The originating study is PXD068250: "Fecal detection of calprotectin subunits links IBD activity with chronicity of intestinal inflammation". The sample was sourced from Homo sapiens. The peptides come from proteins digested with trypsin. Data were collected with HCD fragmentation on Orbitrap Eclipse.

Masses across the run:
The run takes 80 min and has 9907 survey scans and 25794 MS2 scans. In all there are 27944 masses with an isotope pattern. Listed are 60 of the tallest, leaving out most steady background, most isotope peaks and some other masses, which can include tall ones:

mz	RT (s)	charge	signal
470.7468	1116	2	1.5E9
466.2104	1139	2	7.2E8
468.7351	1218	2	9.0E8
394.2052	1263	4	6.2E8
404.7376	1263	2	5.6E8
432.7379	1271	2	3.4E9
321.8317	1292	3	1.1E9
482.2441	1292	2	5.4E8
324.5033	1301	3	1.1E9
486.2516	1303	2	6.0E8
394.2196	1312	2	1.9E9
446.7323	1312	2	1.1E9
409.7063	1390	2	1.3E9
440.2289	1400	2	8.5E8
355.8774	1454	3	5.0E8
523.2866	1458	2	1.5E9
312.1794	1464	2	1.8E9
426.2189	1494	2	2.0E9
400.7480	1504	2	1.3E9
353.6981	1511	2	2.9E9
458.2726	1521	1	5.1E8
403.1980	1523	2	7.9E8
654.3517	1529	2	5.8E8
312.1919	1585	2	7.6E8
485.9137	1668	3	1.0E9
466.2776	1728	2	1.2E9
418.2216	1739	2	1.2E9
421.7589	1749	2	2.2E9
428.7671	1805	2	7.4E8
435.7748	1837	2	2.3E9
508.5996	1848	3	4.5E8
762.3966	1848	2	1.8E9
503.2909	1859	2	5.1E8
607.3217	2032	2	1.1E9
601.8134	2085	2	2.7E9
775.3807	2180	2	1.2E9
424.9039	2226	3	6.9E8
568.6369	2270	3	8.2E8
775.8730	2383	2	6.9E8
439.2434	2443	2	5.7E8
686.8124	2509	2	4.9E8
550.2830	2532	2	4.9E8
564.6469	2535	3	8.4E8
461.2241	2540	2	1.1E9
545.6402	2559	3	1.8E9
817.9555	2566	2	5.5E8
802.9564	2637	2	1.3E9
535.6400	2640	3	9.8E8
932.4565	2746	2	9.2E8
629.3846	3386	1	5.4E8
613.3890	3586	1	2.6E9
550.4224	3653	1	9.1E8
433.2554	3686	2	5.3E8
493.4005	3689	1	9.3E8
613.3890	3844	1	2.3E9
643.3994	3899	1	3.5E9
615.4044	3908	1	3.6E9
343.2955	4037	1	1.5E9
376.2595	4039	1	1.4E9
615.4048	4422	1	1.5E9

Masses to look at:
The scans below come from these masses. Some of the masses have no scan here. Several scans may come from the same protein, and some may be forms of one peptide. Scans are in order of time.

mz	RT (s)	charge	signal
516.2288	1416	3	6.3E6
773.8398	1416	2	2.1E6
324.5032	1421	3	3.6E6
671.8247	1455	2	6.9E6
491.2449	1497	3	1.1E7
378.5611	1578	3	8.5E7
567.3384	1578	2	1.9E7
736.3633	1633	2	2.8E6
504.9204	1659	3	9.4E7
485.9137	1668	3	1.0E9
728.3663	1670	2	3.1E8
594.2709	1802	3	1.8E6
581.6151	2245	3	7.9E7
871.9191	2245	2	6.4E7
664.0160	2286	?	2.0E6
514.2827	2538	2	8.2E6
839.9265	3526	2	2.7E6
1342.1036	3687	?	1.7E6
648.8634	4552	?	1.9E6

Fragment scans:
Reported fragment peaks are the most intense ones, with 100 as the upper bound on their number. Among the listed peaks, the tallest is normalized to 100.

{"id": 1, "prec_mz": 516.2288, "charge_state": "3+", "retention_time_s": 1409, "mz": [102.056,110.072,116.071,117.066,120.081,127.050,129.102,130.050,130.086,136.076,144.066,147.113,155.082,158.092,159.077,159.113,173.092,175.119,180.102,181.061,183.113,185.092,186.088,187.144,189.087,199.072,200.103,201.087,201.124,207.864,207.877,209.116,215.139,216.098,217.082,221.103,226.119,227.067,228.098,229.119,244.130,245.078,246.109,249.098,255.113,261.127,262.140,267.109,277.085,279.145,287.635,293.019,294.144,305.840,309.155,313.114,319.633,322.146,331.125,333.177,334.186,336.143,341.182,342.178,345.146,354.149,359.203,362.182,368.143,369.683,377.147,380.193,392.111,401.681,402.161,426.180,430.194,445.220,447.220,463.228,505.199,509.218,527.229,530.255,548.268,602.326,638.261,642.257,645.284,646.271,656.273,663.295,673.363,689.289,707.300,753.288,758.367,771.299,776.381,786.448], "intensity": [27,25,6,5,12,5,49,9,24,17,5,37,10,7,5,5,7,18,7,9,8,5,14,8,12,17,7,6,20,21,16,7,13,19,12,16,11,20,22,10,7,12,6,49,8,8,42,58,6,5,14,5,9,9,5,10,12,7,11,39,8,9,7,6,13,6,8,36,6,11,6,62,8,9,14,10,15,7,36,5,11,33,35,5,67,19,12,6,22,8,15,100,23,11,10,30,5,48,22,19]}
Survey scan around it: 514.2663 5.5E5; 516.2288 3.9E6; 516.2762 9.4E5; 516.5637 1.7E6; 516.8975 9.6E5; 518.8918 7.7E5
Peptide matches: {"EHIM[+15.9949]EDLDTNADK": "99%"}
Annotated peaks: {"a1": 102.056, "immonium H": 110.072, "y1-H2O": 129.102, "y1-NH3": 130.086, "y1": 147.113, "int(NA-CO)": 158.092, "int(NA)": 186.088, "int(DT-CO)": 189.087, "int(DT-H2O)": 199.072, "int(DL-CO)": 201.124, "int(TN)": 216.098, "int(DT)": 217.082, "int(ED-H2O)": 227.067, "int(DL)": 229.119, "y2-H2O": 244.130, "int(ED)": 245.078, "b2-H2O": 249.098, "b4-H2O(2+)": 255.113, "int(IM[+15.9949])": 261.127, "y2": 262.140, "b2": 267.109, "int(M[+15.9949]E)": 277.085, "int(DTN-H2O)": 313.114, "b5-H2O(2+)": 319.633, "int(DTN)": 331.125, "y3": 333.177, "b3-H2O": 362.182, "b6-H2O(2+)": 377.147, "b3": 380.193, "int(M[+15.9949]ED)": 392.111, "int(DTNA)": 402.161, "y4-NH3": 430.194, "y4": 447.220, "b4-CH4SO": 463.228, "int(IM[+15.9949]ED)": 505.199, "b4-H2O": 509.218, "b4": 527.229, "y5-H2O": 530.255, "y5": 548.268, "b5-H2O": 638.261, "y6-H2O": 645.284, "y6-NH3": 646.271, "b5": 656.273, "y6": 663.295, "b6-CH4SO": 707.300, "b6-H2O": 753.288, "y7-H2O": 758.367, "b6": 771.299, "y7": 776.381}

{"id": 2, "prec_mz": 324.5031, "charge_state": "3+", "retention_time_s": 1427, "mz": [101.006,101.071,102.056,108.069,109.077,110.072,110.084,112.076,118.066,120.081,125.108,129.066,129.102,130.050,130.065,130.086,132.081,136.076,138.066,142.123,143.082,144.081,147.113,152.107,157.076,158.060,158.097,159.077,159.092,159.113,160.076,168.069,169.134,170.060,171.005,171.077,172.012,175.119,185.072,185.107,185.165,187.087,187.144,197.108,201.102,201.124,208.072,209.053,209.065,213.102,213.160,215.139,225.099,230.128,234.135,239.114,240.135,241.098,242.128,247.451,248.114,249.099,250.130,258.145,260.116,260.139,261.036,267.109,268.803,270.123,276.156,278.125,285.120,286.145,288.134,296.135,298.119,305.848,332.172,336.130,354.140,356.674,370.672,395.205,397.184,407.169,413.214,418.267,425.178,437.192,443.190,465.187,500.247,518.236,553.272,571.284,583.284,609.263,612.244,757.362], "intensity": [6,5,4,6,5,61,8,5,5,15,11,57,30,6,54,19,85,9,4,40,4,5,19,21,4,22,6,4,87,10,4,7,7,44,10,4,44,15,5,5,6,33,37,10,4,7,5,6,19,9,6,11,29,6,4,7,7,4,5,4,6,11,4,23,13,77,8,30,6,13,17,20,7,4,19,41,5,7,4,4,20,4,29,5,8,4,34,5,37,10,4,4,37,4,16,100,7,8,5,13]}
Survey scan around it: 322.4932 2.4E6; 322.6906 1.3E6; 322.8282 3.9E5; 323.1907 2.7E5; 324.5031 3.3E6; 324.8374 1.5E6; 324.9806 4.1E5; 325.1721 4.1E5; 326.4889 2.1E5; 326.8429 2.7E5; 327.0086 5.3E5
Peptide matches: {"LTWASHEK": "99%"}
Annotated peaks: {"immonium E": 102.056, "immonium H": 110.072, "y1-H2O": 129.102, "y1-NH3": 130.086, "y1": 147.113, "immonium W": 159.092, "a2": 187.144, "b2": 215.139, "y2-H2O": 258.145, "y2": 276.156, "int(ASH-H2O)": 278.125, "y5(2+)": 286.145, "int(ASH)": 296.135, "int(SHE-H2O)": 336.130, "int(SHE)": 354.140, "y6-NH3(2+)": 370.672, "y3-H2O": 395.205, "y3": 413.214, "int(ASHE)": 425.178, "y4": 500.247, "y5-H2O": 553.272, "y5": 571.284, "y6": 757.362}

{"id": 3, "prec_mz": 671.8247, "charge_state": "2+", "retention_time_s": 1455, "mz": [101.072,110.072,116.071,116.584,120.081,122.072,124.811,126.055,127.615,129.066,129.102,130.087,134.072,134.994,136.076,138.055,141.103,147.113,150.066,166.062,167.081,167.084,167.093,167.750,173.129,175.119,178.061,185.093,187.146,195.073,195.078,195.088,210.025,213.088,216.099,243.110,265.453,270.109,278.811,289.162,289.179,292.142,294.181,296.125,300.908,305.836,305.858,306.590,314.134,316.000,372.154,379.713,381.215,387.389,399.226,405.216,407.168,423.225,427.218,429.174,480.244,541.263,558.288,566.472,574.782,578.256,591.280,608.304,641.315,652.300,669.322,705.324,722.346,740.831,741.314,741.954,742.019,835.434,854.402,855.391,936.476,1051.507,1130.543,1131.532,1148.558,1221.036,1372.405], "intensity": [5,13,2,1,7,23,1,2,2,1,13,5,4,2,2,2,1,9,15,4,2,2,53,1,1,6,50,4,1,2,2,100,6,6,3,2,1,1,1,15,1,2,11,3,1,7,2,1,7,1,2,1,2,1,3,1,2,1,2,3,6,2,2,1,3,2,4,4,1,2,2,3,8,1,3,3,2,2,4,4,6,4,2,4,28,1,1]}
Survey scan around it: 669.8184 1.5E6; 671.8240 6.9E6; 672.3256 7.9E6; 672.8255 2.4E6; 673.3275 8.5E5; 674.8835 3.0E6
Peptide matches: {"GHPDTLNQGEFK": "99%"}
Annotated peaks: {"immonium Q": 101.072, "immonium H": 110.072, "immonium F": 120.081, "y1-H2O": 129.102, "y1-NH3": 130.087, "y1": 147.113, "a2": 167.093, "int(PD-CO)": 185.093, "b2": 195.088, "int(PD)": 213.088, "int(NQ)": 243.110, "b3": 292.142, "y2": 294.181, "int(PDT-H2O)": 296.125, "int(PDT)": 314.134, "y3-H2O": 405.216, "b4": 407.168, "y3": 423.225, "int(PDTL)": 427.218, "int(NQGE)": 429.174, "y4": 480.244, "int(PDTLN)": 541.263, "y10(2+)": 574.782, "y5-NH3": 591.280, "y5": 608.304, "int(PDTLNQ)": 669.322, "y6-NH3": 705.324, "y6": 722.346, "y7": 835.434, "y8": 936.476, "y9": 1051.507, "y10-H2O": 1130.543, "y10-NH3": 1131.532, "y10": 1148.558}

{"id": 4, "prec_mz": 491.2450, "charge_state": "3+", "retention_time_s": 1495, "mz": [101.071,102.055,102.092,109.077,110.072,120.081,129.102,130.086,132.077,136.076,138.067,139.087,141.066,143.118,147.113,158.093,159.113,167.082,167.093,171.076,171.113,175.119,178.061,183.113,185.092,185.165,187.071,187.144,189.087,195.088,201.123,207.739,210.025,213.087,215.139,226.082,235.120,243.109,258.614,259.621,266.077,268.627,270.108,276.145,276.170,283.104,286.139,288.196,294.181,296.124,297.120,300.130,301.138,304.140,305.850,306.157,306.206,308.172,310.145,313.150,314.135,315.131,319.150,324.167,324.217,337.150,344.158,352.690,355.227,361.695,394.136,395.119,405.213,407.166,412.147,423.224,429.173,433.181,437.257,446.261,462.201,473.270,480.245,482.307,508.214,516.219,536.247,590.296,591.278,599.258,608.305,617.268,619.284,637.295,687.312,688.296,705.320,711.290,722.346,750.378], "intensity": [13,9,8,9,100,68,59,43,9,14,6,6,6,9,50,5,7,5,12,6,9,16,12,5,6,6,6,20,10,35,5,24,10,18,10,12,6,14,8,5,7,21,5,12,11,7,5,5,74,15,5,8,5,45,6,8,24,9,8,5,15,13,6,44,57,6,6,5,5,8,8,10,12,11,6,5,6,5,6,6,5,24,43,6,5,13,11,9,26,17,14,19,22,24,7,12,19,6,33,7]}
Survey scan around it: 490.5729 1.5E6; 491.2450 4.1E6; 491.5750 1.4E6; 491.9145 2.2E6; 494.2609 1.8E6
Relative to scan 3, this peptide measures about 129.08 Da heavier. Recurring here: scan 3's y1, y2, y3, y4, y5 and y6. Moved by the same mass: scan 3's b2 to 324.167 (b3 here), b4 to 536.247 (b5 here).
Peptide matches: {"LGH[+15.9949]PDTLNQGEFK": "60%", "LGHP[+15.9949]DTLNQGEFK": "15%"}
Too few site-determining ions to place the modification firmly.
Annotated peaks (best match): {"immonium Q": 101.071, "immonium E": 102.055, "immonium H": 110.072, "immonium F": 120.081, "y1-H2O": 129.102, "y1-NH3": 130.086, "a2": 143.118, "y1": 147.113, "b2": 171.113, "int(PD-CO)": 185.092, "int(GE)": 187.071, "int(TL-CO)": 187.144, "int(PD)": 213.087, "int(TL)": 215.139, "int(NQ)": 243.109, "b5-H2O(2+)": 259.621, "b5(2+)": 268.627, "y2-H2O": 276.170, "y2": 294.181, "int(PDT-H2O)": 296.124, "int(QGE-H2O)": 297.120, "int(NQG)": 300.130, "b3-H2O": 306.157, "b6-H2O(2+)": 310.145, "int(PDT)": 314.135, "int(QGE)": 315.131, "b6(2+)": 319.150, "b3": 324.167, "y3-H2O": 405.213, "y3": 423.224, "int(NQGE)": 429.173, "int(QGEF)": 462.201, "y4": 480.245, "b5": 536.247, "y5-H2O": 590.296, "y5-NH3": 591.278, "y5": 608.305, "b6-H2O": 619.284, "b6": 637.295, "y6-NH3": 705.320, "y6": 722.346, "b7": 750.378}

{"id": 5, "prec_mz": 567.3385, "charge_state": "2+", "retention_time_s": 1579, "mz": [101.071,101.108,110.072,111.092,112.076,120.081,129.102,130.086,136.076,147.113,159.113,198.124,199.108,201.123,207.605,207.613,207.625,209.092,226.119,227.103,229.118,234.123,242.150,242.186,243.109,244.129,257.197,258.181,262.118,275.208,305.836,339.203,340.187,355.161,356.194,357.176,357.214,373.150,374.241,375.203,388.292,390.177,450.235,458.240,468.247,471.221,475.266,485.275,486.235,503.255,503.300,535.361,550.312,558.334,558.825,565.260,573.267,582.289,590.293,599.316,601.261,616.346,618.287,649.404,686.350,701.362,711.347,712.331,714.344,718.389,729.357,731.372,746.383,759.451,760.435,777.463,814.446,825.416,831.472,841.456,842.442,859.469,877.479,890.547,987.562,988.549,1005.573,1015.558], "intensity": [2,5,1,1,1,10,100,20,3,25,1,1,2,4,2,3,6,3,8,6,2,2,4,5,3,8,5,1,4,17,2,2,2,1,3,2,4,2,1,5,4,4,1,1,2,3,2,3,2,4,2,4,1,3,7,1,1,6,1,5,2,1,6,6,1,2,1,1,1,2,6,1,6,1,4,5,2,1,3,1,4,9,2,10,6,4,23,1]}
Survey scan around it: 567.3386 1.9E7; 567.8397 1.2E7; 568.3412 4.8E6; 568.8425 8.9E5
Peptide matches: {"KDLQNFLKK": "99%"}
Annotated peaks: {"immonium Q": 101.071, "a1": 101.108, "immonium F": 120.081, "y1-H2O": 129.102, "y1-NH3": 130.086, "y1": 147.113, "int(DL-CO)": 201.123, "b2-H2O": 226.119, "b2-NH3": 227.103, "int(DL)": 229.118, "int(NF-CO)": 234.123, "int(LQ)": 242.150, "int(LK)": 242.186, "int(QN)": 243.109, "b2": 244.129, "y2-H2O": 257.197, "y2-NH3": 258.181, "int(NF)": 262.118, "y2": 275.208, "b3-H2O": 339.203, "b3-NH3": 340.187, "int(LQN)": 356.194, "int(DLQ)": 357.176, "b3": 357.214, "int(NFL)": 375.203, "y3": 388.292, "int(QNF)": 390.177, "b4-NH3": 468.247, "int(DLQN)": 471.221, "b4": 485.275, "int(NFLK)": 503.300, "y4": 535.361, "p-H2O(2+)": 558.334, "p-NH3(2+)": 558.825, "b5-NH3": 582.289, "b5": 599.316, "y5": 649.404, "a6": 718.389, "b6-NH3": 729.357, "b6": 746.383, "y6-NH3": 760.435, "y6": 777.463, "a7": 831.472, "b7-H2O": 841.456, "b7-NH3": 842.442, "b7": 859.469, "y7": 890.547, "b8": 987.562, "y8-NH3": 988.549, "y8": 1005.573}

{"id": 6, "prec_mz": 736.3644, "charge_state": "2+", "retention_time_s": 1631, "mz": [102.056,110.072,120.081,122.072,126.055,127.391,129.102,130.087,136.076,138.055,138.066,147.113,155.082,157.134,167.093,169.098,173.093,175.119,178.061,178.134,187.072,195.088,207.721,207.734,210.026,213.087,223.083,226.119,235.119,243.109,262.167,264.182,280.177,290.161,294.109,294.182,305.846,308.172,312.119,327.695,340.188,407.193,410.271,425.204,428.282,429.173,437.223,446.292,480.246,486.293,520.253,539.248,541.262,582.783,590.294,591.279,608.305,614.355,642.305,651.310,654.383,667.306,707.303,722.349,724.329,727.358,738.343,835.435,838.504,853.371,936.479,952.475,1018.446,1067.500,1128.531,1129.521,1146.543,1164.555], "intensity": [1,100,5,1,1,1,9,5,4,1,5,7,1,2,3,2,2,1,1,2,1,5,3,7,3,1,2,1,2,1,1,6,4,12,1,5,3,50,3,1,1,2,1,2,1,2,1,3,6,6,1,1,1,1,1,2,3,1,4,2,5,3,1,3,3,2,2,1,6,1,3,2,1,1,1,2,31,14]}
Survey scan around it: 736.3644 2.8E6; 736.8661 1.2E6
Peptide matches: not identified

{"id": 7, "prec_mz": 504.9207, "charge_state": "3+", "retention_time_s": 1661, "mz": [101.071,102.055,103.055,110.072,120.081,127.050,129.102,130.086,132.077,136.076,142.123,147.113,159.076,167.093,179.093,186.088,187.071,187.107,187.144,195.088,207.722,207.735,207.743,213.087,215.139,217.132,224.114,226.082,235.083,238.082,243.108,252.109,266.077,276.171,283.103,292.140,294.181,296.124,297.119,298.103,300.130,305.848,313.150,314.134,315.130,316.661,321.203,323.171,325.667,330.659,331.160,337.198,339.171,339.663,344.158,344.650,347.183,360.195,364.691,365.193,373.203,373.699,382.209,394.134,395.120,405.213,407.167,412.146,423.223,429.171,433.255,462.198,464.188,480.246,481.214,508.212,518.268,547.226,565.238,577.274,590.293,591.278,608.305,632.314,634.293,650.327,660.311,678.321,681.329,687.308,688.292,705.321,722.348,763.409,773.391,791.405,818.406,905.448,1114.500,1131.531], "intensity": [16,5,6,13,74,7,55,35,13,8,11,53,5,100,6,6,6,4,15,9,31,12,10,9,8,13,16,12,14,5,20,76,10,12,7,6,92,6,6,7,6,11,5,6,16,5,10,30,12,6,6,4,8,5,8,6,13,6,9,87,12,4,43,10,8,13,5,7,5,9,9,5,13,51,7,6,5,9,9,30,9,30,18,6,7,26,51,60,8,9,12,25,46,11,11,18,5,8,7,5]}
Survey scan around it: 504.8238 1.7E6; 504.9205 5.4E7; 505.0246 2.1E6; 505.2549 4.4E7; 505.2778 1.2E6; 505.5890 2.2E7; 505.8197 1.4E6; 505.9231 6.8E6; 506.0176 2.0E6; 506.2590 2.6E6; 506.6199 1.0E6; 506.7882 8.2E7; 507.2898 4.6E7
Peptide matches: {"[+57.0215]-LGHPDTLNQGEFK": "45%", "LGH[+57.0215]PDTLNQGEFK": "25%"}
Too few site-determining ions to place the modification firmly.
Annotated peaks (best match): {"immonium Q": 101.071, "immonium E": 102.055, "immonium H": 110.072, "immonium F": 120.081, "y1-H2O": 129.102, "y1-NH3": 130.086, "y1": 147.113, "int(GE-CO)": 159.076, "int(GH-CO)": 167.093, "int(QG)": 186.088, "int(GE)": 187.071, "int(TL-CO)": 187.144, "int(GH)": 195.088, "int(PD)": 213.087, "int(TL)": 215.139, "int(NQ)": 243.108, "y2-H2O": 276.171, "int(GHP)": 292.140, "y2": 294.181, "int(PDT-H2O)": 296.124, "int(QGE-H2O)": 297.119, "int(NQG)": 300.130, "int(PDT)": 314.134, "int(QGE)": 315.130, "b6-H2O(2+)": 330.659, "a3": 337.198, "b6(2+)": 339.663, "b3-H2O": 347.183, "b3": 365.193, "y3-H2O": 405.213, "int(GHPD)": 407.167, "y3": 423.223, "int(NQGE)": 429.171, "int(QGEF)": 462.198, "y4": 480.246, "b5": 577.274, "y5-H2O": 590.293, "y5-NH3": 591.278, "y5": 608.305, "a6": 650.327, "b6-H2O": 660.311, "b6": 678.321, "y6-NH3": 705.321, "y6": 722.348, "a7": 763.409, "b7-H2O": 773.391, "b7": 791.405, "y7-NH3": 818.406, "b8": 905.448, "y10-NH3": 1131.531}

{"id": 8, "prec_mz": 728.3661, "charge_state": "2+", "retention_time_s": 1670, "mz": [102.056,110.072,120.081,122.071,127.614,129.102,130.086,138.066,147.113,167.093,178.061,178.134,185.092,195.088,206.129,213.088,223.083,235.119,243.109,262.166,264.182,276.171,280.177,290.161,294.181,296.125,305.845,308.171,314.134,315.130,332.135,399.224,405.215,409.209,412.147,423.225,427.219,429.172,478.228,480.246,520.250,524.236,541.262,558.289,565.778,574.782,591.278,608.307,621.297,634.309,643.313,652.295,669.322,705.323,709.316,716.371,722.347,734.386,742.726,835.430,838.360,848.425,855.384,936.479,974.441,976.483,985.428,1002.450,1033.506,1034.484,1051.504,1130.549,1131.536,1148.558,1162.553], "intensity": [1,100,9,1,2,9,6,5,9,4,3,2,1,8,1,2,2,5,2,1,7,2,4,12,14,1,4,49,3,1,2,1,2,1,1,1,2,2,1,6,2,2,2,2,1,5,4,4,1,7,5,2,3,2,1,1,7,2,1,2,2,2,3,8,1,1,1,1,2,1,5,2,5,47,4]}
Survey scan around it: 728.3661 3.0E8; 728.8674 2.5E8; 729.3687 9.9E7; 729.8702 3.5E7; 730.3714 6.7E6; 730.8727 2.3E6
Relative to scan 3, the neutral mass is about 113.08 Da heavier. Shared peaks include that scan's y4, y5, y6, y7, y8, y9, y10 and y10(2+). Moved by the same mass: scan 3's b2 to 308.171 (b3 here), b4 to 520.250 (b5 here).
Peptide matches: {"LGHPDTLNQGEFK": "99%"}
Annotated peaks: {"immonium E": 102.056, "immonium H": 110.072, "immonium F": 120.081, "y1-H2O": 129.102, "y1-NH3": 130.086, "y1": 147.113, "int(GH-CO)": 167.093, "int(PD-CO)": 185.092, "int(GH)": 195.088, "int(PD)": 213.088, "int(HP)": 235.119, "int(NQ)": 243.109, "y2-H2O": 276.171, "a3": 280.177, "b3-H2O": 290.161, "y2": 294.181, "int(PDT-H2O)": 296.125, "b3": 308.171, "int(PDT)": 314.134, "int(QGE)": 315.130, "y3-H2O": 405.215, "y3": 423.225, "int(PDTL)": 427.219, "int(NQGE)": 429.172, "y4": 480.246, "b5": 520.250, "int(PDTLN)": 541.262, "y10-H2O(2+)": 565.778, "y10(2+)": 574.782, "y5-NH3": 591.278, "y5": 608.307, "b6": 621.297, "y11-H2O(2+)": 634.309, "y11(2+)": 643.313, "int(PDTLNQ)": 669.322, "y6-NH3": 705.323, "b7-H2O": 716.371, "y6": 722.347, "b7": 734.386, "y7": 835.430, "b8": 848.425, "y8": 936.479, "b9": 976.483, "b10": 1033.506, "y9-NH3": 1034.484, "y9": 1051.504, "y10-H2O": 1130.549, "y10-NH3": 1131.536, "y10": 1148.558, "b11": 1162.553}

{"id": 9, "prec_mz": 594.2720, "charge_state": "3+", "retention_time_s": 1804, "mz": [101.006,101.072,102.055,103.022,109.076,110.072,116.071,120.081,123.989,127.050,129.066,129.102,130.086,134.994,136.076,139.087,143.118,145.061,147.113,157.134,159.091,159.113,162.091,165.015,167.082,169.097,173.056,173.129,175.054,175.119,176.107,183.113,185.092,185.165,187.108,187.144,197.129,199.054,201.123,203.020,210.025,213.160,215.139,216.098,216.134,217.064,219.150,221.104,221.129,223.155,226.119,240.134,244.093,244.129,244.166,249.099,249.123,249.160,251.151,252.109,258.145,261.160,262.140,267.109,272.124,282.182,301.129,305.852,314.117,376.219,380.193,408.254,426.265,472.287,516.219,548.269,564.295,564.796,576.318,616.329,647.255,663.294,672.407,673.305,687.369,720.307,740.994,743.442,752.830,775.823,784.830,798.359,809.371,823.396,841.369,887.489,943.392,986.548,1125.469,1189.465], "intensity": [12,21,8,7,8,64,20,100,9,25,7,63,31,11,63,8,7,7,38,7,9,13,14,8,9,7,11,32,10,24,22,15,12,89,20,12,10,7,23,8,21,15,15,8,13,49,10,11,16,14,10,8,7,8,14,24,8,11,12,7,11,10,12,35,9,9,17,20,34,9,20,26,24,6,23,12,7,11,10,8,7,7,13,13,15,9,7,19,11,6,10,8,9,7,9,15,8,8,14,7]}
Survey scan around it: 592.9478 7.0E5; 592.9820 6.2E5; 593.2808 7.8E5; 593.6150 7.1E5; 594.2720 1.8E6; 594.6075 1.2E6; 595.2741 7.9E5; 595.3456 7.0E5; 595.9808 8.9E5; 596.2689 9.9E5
Compared with scan 1, this peptide measures about 234.13 Da heavier. Recurring here: that scan's y1, y2 and y5.
Peptide matches: {"VIEHIM[+15.9949]EDLDTNADK with a sodium ion in place of a proton (+21.982 Da) (unlocalised)": "75%"}
Annotated peaks: {"immonium E": 102.055, "immonium H": 110.072, "y1-H2O": 129.102, "y1-NH3": 130.086, "y1": 147.113, "a2": 185.165, "b2": 213.160, "b4(2+)": 240.134, "y2-H2O": 244.129, "y2": 262.140, "y5": 548.269, "y12(2+)": 720.307, "y13-CH4SO(2+)": 752.830, "y13-H2O(2+)": 775.823, "y13(2+)": 784.830, "y7": 798.359, "y14-CH4SO(2+)": 809.371, "y14(2+)": 841.369, "y10-CH4SO": 1125.469, "y10": 1189.465}

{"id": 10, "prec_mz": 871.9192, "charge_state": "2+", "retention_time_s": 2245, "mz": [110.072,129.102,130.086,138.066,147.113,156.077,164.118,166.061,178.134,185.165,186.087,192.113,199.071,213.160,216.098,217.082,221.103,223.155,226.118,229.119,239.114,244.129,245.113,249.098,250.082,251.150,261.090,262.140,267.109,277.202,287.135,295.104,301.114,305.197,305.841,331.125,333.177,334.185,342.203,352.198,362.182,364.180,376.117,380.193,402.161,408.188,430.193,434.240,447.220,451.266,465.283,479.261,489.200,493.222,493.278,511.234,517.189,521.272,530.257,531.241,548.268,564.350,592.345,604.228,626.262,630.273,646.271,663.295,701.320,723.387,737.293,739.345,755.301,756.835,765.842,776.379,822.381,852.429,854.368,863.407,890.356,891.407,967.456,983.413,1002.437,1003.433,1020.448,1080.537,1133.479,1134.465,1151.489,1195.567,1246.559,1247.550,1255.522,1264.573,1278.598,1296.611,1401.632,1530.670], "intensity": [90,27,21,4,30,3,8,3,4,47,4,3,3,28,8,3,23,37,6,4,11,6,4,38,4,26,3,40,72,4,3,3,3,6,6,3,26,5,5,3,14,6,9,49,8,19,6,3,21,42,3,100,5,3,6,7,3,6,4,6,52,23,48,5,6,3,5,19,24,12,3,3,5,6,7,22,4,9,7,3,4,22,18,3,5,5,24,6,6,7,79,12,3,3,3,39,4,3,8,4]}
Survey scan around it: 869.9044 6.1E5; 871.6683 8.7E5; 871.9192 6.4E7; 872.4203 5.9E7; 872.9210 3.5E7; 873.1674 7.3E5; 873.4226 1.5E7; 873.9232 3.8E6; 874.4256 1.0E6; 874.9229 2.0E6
Against scan 1, this peptide measures about 196.16 Da heavier. Shared peaks include scan 1's y1, y2, y3, y4, y5, y6 and y7. Shifted by that mass: scan 1's b4 to 723.387 (b6 here), b5 to 852.429 (b7 here), b6 to 967.456 (b8 here).
Peptide matches: {"VIEHIMEDLDTNADK": "99%"}
Annotated peaks: {"immonium H": 110.072, "y1-H2O": 129.102, "y1-NH3": 130.086, "y1": 147.113, "a2": 185.165, "int(NA)": 186.087, "int(DT-H2O)": 199.071, "b2": 213.160, "int(TN)": 216.098, "int(DT)": 217.082, "int(HI-CO)": 223.155, "int(DL)": 229.119, "int(EH-CO)": 239.114, "y2-H2O": 244.129, "y2-NH3": 245.113, "int(EH-H2O)": 249.098, "int(HI)": 251.150, "int(ME)": 261.090, "y2": 262.140, "int(EH)": 267.109, "int(TNA)": 287.135, "int(NAD)": 301.114, "int(DTN)": 331.125, "y3": 333.177, "b3": 342.203, "int(IEH-H2O)": 362.182, "int(MED)": 376.117, "int(IEH)": 380.193, "int(DTNA)": 402.161, "y4-NH3": 430.193, "y4": 447.220, "a4": 451.266, "b4": 479.261, "int(IMED)": 489.200, "int(IEHI)": 493.278, "int(EHIM)": 511.234, "y5-H2O": 530.257, "y5-NH3": 531.241, "y5": 548.268, "a5": 564.350, "b5": 592.345, "y6-NH3": 646.271, "y6": 663.295, "y12(2+)": 701.320, "b6": 723.387, "y13-H2O(2+)": 756.835, "y13(2+)": 765.842, "y7": 776.379, "y14(2+)": 822.381, "b7": 852.429, "p-NH3(2+)": 863.407, "y8": 891.407, "b8": 967.456, "y9-H2O": 1002.437, "y9-H2O M+1": 1003.433, "y9": 1020.448, "b9": 1080.537, "y10-H2O": 1133.479, "y10-NH3": 1134.465, "y10": 1151.489, "b10": 1195.567, "y11-H2O": 1246.559, "y11-NH3": 1247.550, "y11": 1264.573, "b11-H2O": 1278.598, "b11": 1296.611, "y12": 1401.632, "y13": 1530.670}

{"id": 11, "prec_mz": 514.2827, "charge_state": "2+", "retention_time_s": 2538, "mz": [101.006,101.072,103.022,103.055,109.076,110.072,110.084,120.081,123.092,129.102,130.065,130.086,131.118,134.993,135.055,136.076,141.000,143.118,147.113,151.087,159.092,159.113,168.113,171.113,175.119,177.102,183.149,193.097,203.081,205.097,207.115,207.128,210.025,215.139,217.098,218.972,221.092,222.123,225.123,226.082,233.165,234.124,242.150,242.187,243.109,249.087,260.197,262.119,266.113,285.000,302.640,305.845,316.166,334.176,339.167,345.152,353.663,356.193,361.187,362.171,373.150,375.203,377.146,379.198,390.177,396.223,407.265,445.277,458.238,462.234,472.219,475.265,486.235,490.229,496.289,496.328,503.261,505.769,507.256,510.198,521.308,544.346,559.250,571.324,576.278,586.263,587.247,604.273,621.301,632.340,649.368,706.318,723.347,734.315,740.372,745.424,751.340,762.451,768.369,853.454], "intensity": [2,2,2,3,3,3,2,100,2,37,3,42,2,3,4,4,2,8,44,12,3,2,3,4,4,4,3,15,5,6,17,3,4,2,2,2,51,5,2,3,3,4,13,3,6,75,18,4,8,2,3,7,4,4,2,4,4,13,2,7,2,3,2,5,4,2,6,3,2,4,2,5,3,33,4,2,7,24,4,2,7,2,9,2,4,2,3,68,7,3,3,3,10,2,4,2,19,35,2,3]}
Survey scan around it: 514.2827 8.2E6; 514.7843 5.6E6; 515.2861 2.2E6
Peptide matches: {"KDLQNFLK plus a sodium ion in place of a proton (+21.982 Da), site not determined": "90%"}
Annotated peaks: {"immonium Q": 101.072, "immonium F": 120.081, "y1-H2O": 129.102, "y1-NH3": 130.086, "y1": 147.113, "int(NF-CO)": 234.124, "int(LQ)": 242.150, "y2-H2O": 242.187, "int(QN)": 243.109, "b2-NH3": 249.087, "y2": 260.197, "int(NF)": 262.119, "b2": 266.113, "b5-NH3(2+)": 302.640, "int(LQN)": 356.193, "b3-H2O": 361.187, "b3-NH3": 362.171, "int(NFL)": 375.203, "b3": 379.198, "int(QNF)": 390.177, "y3": 407.265, "b4-NH3": 490.229, "int(LQNF)": 503.261, "p-NH3(2+)": 505.769, "b4": 507.256, "y4": 521.308, "b5-NH3": 604.273, "b5": 621.301, "y5-NH3": 632.340, "y5": 649.368, "a6": 740.372, "y6-NH3": 745.424, "b6-NH3": 751.340, "y6": 762.451, "b6": 768.369}

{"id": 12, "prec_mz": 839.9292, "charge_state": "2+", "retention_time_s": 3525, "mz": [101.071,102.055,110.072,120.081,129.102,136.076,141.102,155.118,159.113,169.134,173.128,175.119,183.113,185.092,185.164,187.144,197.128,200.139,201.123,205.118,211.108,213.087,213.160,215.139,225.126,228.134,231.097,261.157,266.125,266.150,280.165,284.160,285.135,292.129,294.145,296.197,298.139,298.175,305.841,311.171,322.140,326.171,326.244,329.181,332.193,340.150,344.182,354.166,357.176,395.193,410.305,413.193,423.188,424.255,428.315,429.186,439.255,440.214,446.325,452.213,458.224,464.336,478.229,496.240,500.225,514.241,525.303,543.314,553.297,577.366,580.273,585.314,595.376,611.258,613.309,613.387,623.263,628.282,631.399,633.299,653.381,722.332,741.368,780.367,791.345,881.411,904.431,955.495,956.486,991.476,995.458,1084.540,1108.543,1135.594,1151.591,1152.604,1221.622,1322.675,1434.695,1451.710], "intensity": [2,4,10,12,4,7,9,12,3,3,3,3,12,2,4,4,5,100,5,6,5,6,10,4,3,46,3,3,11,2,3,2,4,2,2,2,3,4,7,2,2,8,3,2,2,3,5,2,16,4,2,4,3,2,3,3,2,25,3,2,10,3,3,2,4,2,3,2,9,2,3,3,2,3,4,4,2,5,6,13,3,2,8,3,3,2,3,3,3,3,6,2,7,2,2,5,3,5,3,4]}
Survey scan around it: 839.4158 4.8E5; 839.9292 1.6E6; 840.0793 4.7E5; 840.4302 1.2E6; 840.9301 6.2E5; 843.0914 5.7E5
Peptide matches: {"NIETIINTFHQYSV": "99%"}
Annotated peaks: {"immonium Q": 101.071, "immonium E": 102.055, "immonium H": 110.072, "immonium F": 120.081, "immonium Y": 136.076, "int(TI-CO)": 187.144, "int(TI-H2O)": 197.128, "a2": 200.139, "y2": 205.118, "b2-NH3": 211.108, "int(ET-H2O)": 213.087, "int(TI)": 215.139, "b2": 228.134, "int(ET)": 231.097, "int(HQ)": 266.125, "int(FH)": 285.135, "int(QY)": 292.129, "int(IET-H2O)": 326.171, "a3": 329.181, "b3-NH3": 340.150, "int(IET)": 344.182, "b3": 357.176, "int(FHQ)": 413.193, "int(HQY)": 429.186, "b4-H2O": 440.214, "b4": 458.224, "y4-H2O": 478.229, "y4": 496.240, "int(NTFH)": 500.225, "int(TFHQ)": 514.241, "b5-H2O": 553.297, "y5": 633.299, "y6": 780.367, "y7": 881.411, "y8": 995.458, "y9": 1108.543, "y10": 1221.622, "y11": 1322.675, "y12-NH3": 1434.695, "y12": 1451.710}

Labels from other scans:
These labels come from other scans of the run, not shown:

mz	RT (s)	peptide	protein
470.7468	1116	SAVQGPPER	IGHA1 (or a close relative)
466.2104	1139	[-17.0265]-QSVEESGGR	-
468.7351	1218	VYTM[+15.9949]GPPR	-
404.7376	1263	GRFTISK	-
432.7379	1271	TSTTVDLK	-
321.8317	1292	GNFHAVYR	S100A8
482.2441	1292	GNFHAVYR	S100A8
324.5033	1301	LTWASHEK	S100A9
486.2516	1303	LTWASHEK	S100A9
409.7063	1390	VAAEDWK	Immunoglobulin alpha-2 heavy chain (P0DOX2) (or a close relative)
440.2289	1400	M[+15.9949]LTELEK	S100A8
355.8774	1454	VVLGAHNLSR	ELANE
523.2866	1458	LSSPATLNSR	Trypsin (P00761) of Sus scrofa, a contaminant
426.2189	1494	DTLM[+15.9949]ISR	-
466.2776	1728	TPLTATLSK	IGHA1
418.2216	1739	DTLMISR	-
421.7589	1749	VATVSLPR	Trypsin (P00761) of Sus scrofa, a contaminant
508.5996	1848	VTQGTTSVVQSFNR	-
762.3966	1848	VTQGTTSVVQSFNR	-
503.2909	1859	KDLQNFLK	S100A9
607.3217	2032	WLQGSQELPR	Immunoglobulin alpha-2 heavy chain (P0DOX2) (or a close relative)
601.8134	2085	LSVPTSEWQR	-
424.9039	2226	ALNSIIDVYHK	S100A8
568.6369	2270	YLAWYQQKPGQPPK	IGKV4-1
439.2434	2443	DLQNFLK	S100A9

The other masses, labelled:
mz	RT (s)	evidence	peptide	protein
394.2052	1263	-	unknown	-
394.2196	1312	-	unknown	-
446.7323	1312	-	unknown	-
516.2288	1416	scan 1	EHIM[+15.9949]EDLDTNADK	S100A9
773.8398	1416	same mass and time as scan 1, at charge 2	EHIM[+15.9949]EDLDTNADK	S100A9
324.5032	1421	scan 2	LTWASHEK	S100A9
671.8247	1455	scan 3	GHPDTLNQGEFK	S100A9
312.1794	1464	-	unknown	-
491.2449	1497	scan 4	LGH[+15.9949]PDTLNQGEFK (uncertain)	S100A9, if the peptide is right
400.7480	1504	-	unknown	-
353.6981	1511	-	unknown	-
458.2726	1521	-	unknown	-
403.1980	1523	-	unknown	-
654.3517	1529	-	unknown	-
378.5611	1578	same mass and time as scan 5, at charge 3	KDLQNFLKK	S100A9
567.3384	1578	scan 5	KDLQNFLKK	S100A9
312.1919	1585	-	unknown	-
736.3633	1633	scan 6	unknown	-
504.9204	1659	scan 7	[+57.0215]-LGHPDTLNQGEFK (only a guess)	S100A9, if the peptide is right
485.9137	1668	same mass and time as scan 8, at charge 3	LGHPDTLNQGEFK	S100A9
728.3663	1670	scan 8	LGHPDTLNQGEFK	S100A9
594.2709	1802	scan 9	VIEHIM[+15.9949]EDLDTNADK with a sodium ion in place of a proton (+21.982 Da); the site is not settled (uncertain)	S100A9, if the peptide is right
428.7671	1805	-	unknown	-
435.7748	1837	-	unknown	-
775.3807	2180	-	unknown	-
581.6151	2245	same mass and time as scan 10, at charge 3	VIEHIMEDLDTNADK	S100A9
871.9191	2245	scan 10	VIEHIMEDLDTNADK	S100A9
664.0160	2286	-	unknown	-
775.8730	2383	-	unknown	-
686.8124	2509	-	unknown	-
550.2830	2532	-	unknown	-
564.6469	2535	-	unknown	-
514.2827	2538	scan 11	KDLQNFLK, carrying a sodium ion in place of a proton (+21.982 Da) at an undetermined site	S100A9
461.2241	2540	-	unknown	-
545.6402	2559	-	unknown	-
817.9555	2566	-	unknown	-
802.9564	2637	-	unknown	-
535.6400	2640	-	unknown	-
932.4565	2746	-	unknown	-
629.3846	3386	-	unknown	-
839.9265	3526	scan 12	NIETIINTFHQYSV	S100A9
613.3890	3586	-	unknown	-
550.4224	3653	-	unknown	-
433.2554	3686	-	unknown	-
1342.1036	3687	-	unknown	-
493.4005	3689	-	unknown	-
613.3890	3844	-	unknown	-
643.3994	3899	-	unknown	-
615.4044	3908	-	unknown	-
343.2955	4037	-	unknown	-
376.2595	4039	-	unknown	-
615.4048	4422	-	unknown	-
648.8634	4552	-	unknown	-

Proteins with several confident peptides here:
- Scans 1, 2, 3, 5, 8, 10, 11 and 12: 8 peptides of Protein S100-A9 (S100A9, P06702). These scans cover residues 11-24, 26-38, 43-51, 58-72 and 86-93 of its 114 residues. Scans 4, 7 and 9 may belong here too.